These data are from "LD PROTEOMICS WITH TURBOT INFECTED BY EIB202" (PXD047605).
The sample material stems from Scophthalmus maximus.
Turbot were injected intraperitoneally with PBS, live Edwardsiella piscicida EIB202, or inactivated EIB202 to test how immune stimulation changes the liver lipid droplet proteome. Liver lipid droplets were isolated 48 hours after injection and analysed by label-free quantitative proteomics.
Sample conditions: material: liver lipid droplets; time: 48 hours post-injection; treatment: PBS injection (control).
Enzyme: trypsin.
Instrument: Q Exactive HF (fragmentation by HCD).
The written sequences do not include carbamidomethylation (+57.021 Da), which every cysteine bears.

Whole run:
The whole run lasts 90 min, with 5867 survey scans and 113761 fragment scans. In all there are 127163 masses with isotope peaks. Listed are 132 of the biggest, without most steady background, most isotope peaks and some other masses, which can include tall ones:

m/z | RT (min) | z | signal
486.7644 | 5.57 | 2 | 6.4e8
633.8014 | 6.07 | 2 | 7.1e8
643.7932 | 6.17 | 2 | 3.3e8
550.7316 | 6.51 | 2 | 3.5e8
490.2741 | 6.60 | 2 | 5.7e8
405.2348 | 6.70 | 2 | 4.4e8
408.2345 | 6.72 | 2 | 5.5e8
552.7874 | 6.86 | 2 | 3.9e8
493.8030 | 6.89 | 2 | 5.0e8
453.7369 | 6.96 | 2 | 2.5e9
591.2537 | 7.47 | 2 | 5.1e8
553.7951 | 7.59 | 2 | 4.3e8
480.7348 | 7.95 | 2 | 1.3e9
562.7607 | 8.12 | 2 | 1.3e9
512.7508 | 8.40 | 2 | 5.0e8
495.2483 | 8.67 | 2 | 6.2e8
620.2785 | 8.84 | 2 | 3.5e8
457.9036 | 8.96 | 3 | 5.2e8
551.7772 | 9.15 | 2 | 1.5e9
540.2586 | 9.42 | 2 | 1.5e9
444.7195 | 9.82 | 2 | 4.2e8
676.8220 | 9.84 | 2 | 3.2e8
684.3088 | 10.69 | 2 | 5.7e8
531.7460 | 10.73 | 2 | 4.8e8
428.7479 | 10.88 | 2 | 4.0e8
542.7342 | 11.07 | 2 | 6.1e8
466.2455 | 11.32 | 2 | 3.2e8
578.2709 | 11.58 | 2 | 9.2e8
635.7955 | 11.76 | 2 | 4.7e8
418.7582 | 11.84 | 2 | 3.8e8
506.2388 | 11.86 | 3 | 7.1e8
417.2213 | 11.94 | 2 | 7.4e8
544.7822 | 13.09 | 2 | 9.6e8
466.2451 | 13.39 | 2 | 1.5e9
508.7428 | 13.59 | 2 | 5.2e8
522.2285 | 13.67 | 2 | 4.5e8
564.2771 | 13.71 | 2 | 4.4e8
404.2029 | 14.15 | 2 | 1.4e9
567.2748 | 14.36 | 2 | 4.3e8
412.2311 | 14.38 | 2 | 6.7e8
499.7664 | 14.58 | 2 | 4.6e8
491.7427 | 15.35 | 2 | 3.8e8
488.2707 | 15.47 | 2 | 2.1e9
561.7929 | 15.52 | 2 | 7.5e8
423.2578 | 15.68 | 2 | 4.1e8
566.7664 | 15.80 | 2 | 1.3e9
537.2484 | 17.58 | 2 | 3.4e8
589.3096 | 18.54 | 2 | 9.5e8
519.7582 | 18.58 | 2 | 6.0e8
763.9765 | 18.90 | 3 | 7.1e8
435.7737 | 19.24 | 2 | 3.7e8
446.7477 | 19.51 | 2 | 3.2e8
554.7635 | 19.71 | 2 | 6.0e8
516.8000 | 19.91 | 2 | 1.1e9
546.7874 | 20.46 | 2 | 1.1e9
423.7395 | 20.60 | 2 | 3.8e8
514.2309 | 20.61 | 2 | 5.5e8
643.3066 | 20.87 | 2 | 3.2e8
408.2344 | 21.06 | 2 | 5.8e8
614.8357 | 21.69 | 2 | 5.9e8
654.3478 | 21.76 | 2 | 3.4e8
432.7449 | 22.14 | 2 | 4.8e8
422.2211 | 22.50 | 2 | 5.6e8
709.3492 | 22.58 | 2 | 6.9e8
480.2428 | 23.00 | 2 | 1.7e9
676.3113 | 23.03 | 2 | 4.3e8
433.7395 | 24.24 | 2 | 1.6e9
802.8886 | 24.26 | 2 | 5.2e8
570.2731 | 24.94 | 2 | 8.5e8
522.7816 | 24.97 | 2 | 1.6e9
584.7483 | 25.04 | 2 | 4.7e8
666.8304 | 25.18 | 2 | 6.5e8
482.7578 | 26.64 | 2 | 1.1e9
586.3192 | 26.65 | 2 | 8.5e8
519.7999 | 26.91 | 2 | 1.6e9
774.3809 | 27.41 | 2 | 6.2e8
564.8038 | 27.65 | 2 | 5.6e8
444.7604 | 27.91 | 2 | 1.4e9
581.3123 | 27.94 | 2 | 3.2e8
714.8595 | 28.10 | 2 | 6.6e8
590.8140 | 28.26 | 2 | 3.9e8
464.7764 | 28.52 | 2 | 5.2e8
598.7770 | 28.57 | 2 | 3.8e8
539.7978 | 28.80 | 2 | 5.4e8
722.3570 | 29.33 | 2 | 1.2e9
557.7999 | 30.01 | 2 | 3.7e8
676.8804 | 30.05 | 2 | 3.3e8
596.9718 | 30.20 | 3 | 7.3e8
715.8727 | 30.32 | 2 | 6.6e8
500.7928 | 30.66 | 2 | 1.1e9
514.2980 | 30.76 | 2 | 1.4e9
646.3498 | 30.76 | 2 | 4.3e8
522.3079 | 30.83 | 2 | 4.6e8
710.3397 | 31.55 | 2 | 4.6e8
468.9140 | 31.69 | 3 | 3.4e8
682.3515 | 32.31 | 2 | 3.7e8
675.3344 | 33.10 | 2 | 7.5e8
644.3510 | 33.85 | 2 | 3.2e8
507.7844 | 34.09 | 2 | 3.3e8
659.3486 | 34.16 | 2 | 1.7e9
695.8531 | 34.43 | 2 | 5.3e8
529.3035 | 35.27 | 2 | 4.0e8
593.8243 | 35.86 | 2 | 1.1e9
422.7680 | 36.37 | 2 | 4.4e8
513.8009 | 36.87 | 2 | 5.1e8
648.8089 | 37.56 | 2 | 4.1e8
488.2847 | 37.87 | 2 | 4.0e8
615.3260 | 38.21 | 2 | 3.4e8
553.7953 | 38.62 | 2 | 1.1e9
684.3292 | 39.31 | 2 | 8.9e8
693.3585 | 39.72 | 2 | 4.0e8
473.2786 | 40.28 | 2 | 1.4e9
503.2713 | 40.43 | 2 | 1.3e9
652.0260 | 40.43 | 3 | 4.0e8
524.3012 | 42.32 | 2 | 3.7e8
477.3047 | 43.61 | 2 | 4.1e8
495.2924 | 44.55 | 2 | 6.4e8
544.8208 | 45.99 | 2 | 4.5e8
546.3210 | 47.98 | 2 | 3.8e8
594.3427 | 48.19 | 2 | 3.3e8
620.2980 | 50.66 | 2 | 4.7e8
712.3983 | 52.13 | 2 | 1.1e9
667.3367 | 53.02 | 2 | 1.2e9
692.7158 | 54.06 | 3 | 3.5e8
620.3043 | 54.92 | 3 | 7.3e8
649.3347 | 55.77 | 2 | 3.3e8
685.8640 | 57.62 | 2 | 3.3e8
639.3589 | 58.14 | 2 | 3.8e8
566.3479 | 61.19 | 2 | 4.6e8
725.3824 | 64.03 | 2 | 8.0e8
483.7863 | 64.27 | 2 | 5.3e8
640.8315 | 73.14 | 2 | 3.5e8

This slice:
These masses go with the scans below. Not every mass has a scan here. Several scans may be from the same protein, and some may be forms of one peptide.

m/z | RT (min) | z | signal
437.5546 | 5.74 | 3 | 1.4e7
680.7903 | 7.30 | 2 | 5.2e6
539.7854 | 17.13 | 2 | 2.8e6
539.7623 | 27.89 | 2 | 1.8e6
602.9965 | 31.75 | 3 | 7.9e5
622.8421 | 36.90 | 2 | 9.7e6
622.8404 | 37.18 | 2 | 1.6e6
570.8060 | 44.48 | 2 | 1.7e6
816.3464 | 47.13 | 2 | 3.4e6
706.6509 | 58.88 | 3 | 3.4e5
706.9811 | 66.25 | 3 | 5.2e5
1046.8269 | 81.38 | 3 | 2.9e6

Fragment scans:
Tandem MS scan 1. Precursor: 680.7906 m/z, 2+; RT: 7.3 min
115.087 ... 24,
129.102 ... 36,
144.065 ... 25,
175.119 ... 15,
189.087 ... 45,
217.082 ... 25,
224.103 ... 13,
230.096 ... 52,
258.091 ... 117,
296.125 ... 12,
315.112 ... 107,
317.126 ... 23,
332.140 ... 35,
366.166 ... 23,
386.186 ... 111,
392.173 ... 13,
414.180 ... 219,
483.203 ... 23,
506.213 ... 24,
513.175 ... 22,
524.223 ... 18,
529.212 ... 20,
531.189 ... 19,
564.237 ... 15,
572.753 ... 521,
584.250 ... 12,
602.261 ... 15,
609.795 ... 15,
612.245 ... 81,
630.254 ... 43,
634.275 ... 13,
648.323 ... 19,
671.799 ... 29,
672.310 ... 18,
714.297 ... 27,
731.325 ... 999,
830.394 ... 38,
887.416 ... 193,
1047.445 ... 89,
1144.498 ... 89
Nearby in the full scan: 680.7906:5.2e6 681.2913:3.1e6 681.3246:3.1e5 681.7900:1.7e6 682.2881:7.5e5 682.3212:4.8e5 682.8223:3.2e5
Best match: DTPCGVPQNCGR (secure)
Assigned peaks: 175.119 y1 | 189.087 a2 | 217.082 b2 | 230.096 int(PC-CO) | 258.091 int(PC) | 296.125 b3-H2O | 315.112 int(PCG) | 317.126 int(CGV) | 366.166 y6^2 | 392.173 y3 | 414.180 int(PCGV) | 506.213 y4 | 513.175 b5-H2O | 524.223 y9^2 | 531.189 b5 | 564.237 y10-NH3^2 | 572.753 y10^2 | 602.261 a6 | 612.245 b6-H2O | 630.254 b6 | 634.275 y5 | 714.297 y6-NH3 | 731.325 y6 | 830.394 y7 | 887.416 y8 | 1047.445 y9 | 1144.498 y10

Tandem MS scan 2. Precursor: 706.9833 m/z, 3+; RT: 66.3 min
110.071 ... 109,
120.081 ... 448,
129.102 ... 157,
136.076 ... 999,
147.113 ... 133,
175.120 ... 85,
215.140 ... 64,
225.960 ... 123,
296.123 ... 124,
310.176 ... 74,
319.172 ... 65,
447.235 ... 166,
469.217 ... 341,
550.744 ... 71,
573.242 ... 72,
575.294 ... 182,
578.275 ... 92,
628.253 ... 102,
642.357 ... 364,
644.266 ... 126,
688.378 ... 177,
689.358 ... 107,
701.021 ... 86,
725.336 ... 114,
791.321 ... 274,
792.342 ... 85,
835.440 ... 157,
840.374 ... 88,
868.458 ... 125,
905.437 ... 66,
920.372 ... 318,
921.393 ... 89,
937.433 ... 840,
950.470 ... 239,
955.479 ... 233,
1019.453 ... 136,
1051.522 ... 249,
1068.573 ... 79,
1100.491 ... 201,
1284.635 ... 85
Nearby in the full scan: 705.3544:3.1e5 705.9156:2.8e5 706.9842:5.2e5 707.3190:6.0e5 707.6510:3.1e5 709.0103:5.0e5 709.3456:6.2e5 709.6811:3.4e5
Best match: N[+0.9840]GPM[+15.9949]GVAFEVYPDFMHYK (probable)
Assigned peaks: 110.071 imm H | 120.081 imm F | 129.102 y1-H2O | 136.076 imm Y | 147.113 y1 | 310.176 y2 | 447.235 y3 | 469.217 y7^2 | 550.744 y8^2 | 573.242 b6 | 578.275 y4 | 628.253 int(PDFMH) | 644.266 b7 | 725.336 y5 | 791.321 int(PDFMHY) | 840.374 y6 | 920.372 b9 | 937.433 y7 | 1019.453 b10 | 1100.491 y8

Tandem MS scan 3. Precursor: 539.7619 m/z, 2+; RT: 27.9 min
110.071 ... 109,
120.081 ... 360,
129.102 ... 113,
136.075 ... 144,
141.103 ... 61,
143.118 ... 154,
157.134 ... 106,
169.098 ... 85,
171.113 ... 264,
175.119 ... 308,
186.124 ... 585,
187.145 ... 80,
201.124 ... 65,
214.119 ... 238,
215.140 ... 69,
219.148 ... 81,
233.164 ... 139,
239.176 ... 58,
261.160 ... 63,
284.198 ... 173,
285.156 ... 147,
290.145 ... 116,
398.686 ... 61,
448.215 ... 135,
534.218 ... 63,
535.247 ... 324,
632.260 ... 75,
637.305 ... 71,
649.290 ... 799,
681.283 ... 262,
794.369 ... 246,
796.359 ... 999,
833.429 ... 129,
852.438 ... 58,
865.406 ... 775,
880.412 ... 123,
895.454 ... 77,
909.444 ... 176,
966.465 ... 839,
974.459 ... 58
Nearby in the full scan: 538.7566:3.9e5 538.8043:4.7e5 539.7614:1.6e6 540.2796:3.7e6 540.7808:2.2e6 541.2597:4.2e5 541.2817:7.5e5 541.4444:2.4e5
Best match: NVALFEDDR (secure)
Assigned peaks: 120.081 imm F | 175.119 y1 | 186.124 a2 | 214.119 b2 | 285.156 b3 | 290.145 y2 | 534.218 y4 | 681.283 y5 | 794.369 y6 | 865.406 y7
Another precursor seems to contribute: IGLFNSSADR [z=2] - 171.113 b2 | 284.198 b3 | 448.215 y4 | 535.247 y5 | 649.290 y6 | 796.359 y7 | 909.444 y8 | 966.465 y9

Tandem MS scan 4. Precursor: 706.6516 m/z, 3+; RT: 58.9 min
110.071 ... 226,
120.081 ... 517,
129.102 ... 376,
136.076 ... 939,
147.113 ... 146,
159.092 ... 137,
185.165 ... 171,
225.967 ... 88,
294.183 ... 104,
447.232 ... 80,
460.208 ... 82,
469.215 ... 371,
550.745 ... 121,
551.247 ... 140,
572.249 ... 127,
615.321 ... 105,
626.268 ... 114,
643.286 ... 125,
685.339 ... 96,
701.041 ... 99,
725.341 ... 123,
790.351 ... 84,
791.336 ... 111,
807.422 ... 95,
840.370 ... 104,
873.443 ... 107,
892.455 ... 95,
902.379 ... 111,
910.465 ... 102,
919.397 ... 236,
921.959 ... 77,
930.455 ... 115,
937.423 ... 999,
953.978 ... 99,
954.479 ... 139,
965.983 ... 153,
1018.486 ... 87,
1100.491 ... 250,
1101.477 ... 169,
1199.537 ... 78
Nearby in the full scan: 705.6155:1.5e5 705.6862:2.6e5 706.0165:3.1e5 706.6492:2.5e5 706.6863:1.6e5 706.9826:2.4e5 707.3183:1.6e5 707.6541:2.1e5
Relative to scan 2, the neutral mass is about 1.00 Da lighter. The peaks in common include scan 2's y1, y3, y5, y6, y7, y7^2, y8 and y8^2. Shifted by that mass: scan 2's b6 to 572.249, b7 to 643.286, b9 to 919.397.
Best match: NGPM[+15.9949]GVAFEVYPDFMHYK (secure)
Assigned peaks: 110.071 imm H | 120.081 imm F | 129.102 y1-H2O | 136.076 imm Y | 147.113 y1 | 447.232 y3 | 460.208 y7-H2O^2 | 469.215 y7^2 | 550.745 y8^2 | 551.247 y8^2 13C | 572.249 b6 | 626.268 b7-NH3 | 643.286 b7 | 725.341 y5 | 790.351 b8 | 840.370 y6 | 902.379 b9-NH3 | 919.397 b9 | 937.423 y7 | 1100.491 y8 | 1199.537 y9

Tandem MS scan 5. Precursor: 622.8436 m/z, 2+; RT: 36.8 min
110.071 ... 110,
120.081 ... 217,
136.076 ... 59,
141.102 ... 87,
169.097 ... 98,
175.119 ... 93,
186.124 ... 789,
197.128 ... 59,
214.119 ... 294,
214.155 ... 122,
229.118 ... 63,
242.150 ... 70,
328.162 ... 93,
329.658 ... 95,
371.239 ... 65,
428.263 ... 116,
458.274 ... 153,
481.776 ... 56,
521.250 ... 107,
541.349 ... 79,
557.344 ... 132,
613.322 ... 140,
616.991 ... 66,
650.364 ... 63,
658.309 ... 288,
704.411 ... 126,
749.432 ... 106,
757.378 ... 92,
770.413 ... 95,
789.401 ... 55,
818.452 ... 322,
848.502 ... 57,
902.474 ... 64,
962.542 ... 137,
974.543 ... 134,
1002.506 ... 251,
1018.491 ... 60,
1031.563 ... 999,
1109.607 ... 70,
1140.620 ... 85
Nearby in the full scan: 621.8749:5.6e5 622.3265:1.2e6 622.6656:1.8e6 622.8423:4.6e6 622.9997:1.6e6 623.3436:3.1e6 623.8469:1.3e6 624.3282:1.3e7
Best match: NVGGVNFVSPVR (secure)
Assigned peaks: 120.081 imm F | 175.119 y1 | 186.124 a2 | 197.128 int(PV) | 214.119 b2 | 328.162 b4 | 371.239 y3 | 458.274 y4 | 557.344 y5 | 704.411 y6 | 818.452 y7 | 974.543 y9 | 1031.563 y10
Another precursor seems to contribute: QITMNDLPVGR [z=2] - 242.150 b2 | 428.263 y4 | 541.349 y5 | 770.413 y7 | 1002.506 y9

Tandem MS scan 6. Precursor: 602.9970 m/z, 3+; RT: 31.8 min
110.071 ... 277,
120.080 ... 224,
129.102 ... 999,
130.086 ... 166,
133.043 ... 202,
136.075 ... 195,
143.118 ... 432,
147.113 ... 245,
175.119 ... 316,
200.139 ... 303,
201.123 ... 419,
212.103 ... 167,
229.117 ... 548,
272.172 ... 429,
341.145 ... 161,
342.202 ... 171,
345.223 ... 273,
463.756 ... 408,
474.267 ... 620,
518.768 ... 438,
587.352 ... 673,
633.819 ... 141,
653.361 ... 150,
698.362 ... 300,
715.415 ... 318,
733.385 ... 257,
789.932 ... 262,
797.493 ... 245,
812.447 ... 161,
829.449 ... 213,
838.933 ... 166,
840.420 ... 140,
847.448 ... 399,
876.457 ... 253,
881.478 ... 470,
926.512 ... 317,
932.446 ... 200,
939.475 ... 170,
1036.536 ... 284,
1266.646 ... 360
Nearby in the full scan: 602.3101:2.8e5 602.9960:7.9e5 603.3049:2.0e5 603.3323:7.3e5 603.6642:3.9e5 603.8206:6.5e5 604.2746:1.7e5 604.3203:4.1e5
Best match: IDLAKPDQPNQIELGR (secure)
Assigned peaks: 175.119 y1 | 200.139 int(AK) | 201.123 a2 | 212.103 int(PN) | 229.117 b2 | 341.145 int(PDQ) | 342.202 b3 | 345.223 y3 | 463.756 y8^2 | 474.267 y4 | 587.352 y5 | 633.819 y11^2 | 715.415 y6 | 733.385 y13^2 | 789.932 y14^2 | 829.449 y7 | 838.933 y15-NH3^2 | 847.448 y15^2 | 881.478 b8 | 926.512 y8 | 1036.536 y9-H2O | 1266.646 y11

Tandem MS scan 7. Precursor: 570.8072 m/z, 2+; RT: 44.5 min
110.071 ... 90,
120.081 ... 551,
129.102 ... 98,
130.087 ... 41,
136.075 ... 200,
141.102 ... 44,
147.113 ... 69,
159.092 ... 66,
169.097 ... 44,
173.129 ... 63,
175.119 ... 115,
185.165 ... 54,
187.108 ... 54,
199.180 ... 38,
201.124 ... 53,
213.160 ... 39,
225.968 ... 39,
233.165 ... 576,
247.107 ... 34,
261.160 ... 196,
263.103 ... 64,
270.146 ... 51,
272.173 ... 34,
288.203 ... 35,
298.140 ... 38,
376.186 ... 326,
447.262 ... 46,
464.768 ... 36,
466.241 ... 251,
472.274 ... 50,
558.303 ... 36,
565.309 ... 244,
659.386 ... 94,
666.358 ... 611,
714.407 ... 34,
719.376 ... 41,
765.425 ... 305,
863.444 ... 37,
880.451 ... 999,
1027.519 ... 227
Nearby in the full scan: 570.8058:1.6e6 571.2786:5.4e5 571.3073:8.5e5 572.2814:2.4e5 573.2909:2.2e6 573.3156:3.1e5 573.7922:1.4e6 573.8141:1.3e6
Best match: LFDVTVGAYR (secure)
Assigned peaks: 120.081 imm F | 136.075 imm Y | 173.129 int(VT-CO) | 175.119 y1 | 201.124 int(VT) | 233.165 a2 | 261.160 b2 | 263.103 int(FD) | 376.186 b3 | 466.241 y4 | 565.309 y5 | 666.358 y6 | 765.425 y7 | 880.451 y8 | 1027.519 y9

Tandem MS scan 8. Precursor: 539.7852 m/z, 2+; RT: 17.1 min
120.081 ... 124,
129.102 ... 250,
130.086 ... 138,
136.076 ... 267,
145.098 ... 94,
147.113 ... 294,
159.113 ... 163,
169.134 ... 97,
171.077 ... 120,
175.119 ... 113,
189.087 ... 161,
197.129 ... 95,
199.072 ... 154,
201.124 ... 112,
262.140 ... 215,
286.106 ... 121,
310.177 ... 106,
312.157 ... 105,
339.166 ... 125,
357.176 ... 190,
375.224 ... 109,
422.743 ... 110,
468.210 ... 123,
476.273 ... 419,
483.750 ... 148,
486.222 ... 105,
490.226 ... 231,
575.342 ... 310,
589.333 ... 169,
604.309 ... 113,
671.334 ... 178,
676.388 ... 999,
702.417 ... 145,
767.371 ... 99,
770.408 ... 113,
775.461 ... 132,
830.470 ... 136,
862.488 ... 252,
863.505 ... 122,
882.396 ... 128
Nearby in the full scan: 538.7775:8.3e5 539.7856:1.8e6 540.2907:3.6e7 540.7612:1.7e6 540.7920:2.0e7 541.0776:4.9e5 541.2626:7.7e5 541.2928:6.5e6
Best match: ESSVTVTLDK (secure)
Assigned peaks: 129.102 y1-H2O | 130.086 y1-NH3 | 147.113 y1 | 189.087 a2 | 199.072 b2-H2O | 201.124 int(VT) | 262.140 y2 | 286.106 b3-H2O | 375.224 y3 | 422.743 y8-H2O^2 | 476.273 y4 | 486.222 b5-H2O | 575.342 y5 | 676.388 y6 | 775.461 y7 | 862.488 y8

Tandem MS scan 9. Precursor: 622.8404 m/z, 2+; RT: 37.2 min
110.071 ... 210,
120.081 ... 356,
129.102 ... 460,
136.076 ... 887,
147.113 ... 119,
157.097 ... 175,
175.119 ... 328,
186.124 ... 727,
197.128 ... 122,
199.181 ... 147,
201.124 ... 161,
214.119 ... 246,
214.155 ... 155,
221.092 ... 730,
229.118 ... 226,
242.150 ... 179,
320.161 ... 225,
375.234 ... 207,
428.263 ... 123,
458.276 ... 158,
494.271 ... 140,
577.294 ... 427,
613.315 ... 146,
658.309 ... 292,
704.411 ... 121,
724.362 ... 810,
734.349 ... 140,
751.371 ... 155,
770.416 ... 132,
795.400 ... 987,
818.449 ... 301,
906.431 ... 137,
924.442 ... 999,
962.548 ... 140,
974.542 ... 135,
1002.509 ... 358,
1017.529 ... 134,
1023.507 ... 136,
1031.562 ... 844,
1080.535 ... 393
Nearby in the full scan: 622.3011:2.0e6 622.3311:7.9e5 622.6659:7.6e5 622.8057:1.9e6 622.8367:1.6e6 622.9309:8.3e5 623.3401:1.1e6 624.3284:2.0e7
The same precursor as scan 5 and at about the same time. Shared peaks include that scan's b2, y1, y4, y6, y7, y9 and y10.
Best match: NVGGVNFVSPVR (secure)
Assigned peaks: 120.081 imm F | 175.119 y1 | 186.124 a2 | 214.119 b2 | 458.276 y4 | 704.411 y6 | 818.449 y7 | 974.542 y9 | 1031.562 y10
Another precursor seems to contribute: YGVEAFSDSLR [z=2] - 221.092 b2 | 320.161 b3 | 375.234 y3 | 577.294 y5 | 724.362 y6 | 795.400 y7 | 924.442 y8 | 1023.507 y9 | 1080.535 y10

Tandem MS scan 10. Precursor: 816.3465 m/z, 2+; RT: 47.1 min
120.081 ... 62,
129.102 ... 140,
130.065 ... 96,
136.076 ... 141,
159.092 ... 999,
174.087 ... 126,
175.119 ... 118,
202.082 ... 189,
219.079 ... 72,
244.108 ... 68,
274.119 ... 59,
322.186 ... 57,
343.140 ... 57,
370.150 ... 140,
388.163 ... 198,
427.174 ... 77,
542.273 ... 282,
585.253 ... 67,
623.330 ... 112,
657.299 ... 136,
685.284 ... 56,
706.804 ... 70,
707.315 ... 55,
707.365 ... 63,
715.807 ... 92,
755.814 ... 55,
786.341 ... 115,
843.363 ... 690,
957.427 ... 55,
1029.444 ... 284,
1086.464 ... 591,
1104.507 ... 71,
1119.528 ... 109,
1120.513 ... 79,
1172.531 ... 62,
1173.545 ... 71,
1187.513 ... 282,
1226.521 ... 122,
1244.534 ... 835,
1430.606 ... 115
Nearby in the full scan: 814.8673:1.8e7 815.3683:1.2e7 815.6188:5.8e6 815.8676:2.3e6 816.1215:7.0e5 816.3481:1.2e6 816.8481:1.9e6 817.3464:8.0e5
Best match: NSWGTGWGEDGYFR (secure)
Assigned peaks: 120.081 imm F | 136.076 imm Y | 159.092 imm W | 174.087 a2 | 175.119 y1 | 202.082 b2 | 244.108 int(WG) | 274.119 int(SW) | 322.186 y2 | 370.150 b3-H2O | 388.163 b3 | 427.174 b4-H2O | 542.273 y4 | 657.299 y5 | 706.804 y12-H2O^2 | 715.807 y12^2 | 786.341 y6 | 843.363 y7 | 1029.444 y8 | 1086.464 y9 | 1187.513 y10 | 1226.521 y11-H2O | 1244.534 y11 | 1430.606 y12

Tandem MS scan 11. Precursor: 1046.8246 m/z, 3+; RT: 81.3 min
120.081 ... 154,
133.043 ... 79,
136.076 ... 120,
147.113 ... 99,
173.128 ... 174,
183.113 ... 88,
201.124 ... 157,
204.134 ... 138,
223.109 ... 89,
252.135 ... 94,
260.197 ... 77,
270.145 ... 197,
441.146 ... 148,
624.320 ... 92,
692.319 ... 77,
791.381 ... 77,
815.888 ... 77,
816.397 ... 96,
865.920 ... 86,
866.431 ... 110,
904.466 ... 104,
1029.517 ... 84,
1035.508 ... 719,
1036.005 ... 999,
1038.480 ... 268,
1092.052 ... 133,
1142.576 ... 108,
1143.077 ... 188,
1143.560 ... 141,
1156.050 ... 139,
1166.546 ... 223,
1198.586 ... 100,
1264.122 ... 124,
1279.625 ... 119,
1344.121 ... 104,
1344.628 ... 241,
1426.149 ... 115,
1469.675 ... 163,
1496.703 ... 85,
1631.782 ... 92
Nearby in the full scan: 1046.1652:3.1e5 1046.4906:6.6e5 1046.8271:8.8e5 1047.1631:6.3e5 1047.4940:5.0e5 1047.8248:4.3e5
Best match: VTSYCDQTLPGWVHDVLGNNWACFIGK selected as M+1 (favoured) / VTSYCDQ[+0.9840]TLPGWVHDVLGNNWACFIGK (outside chance)
A deamidated peptide is hard to tell from a heavier isotope of the unmodified one.
Assigned peaks for the leading candidate: 120.081 imm F | 133.043 imm C(cam) | 136.076 imm Y | 147.113 y1 | 173.128 a2 | 183.113 b2-H2O | 201.124 b2 | 204.134 y2 | 270.145 b3-H2O | 624.320 y5 | 692.319 int(PGWVHD) | 815.888 y14^2 | 816.397 y14^2 13C | 1035.508 y18^2 | 1036.005 y18^2 13C | 1092.052 y19^2 | 1142.576 y20^2 | 1143.077 y20^2 13C | 1166.546 y10 | 1264.122 y22^2 | 1279.625 y11 | 1344.121 y23^2 | 1344.628 y23^2 13C

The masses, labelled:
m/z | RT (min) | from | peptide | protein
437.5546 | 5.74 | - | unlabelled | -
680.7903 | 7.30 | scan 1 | DTPCGVPQNCGR | Dipeptidyl peptidase 1 (A0A6A4SDI1)
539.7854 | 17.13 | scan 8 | ESSVTVTLDK | Dipeptidyl peptidase 1 (A0A6A4SDI1)
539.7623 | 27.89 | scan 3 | NVALFEDDR | tmem223
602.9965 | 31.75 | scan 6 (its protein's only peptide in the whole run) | IDLAKPDQPNQIELGR | Chromatin-remodeling ATPase INO80 (A0A6A4RVY2) (rests on one peptide)
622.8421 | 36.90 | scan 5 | NVGGVNFVSPVR | Dipeptidyl peptidase 1 (A0A6A4SDI1)
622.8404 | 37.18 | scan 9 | NVGGVNFVSPVR | Dipeptidyl peptidase 1 (A0A6A4SDI1)
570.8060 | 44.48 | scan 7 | LFDVTVGAYR | tmem223
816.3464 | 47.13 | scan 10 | NSWGTGWGEDGYFR | Dipeptidyl peptidase 1 (A0A6A4SDI1)
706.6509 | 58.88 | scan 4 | NGPM[+15.9949]GVAFEVYPDFMHYK | Dipeptidyl peptidase 1 (A0A6A4SDI1)
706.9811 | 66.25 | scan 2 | N[+0.9840]GPM[+15.9949]GVAFEVYPDFMHYK | Dipeptidyl peptidase 1 (A0A6A4SDI1)
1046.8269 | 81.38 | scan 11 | VTSYCDQTLPGWVHDVLGNNWACFIGK selected as M+1 (uncertain) | Dipeptidyl peptidase 1 (A0A6A4SDI1)

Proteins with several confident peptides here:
- Scans 1, 2, 4, 5, 8, 9, 10 and 11: 6 peptides of Dipeptidyl peptidase 1 (F2P81_017276, A0A6A4SDI1). These scans cover residues 106-115, 159-185, 281-292, 369-380, 408-425 and 468-481 of its 504 residues.
- Scans 3 and 7: 2 peptides of Transmembrane protein 223 (tmem223, A0A8D3A403). These scans cover residues 93-101 and 264-273 of its 279 residues.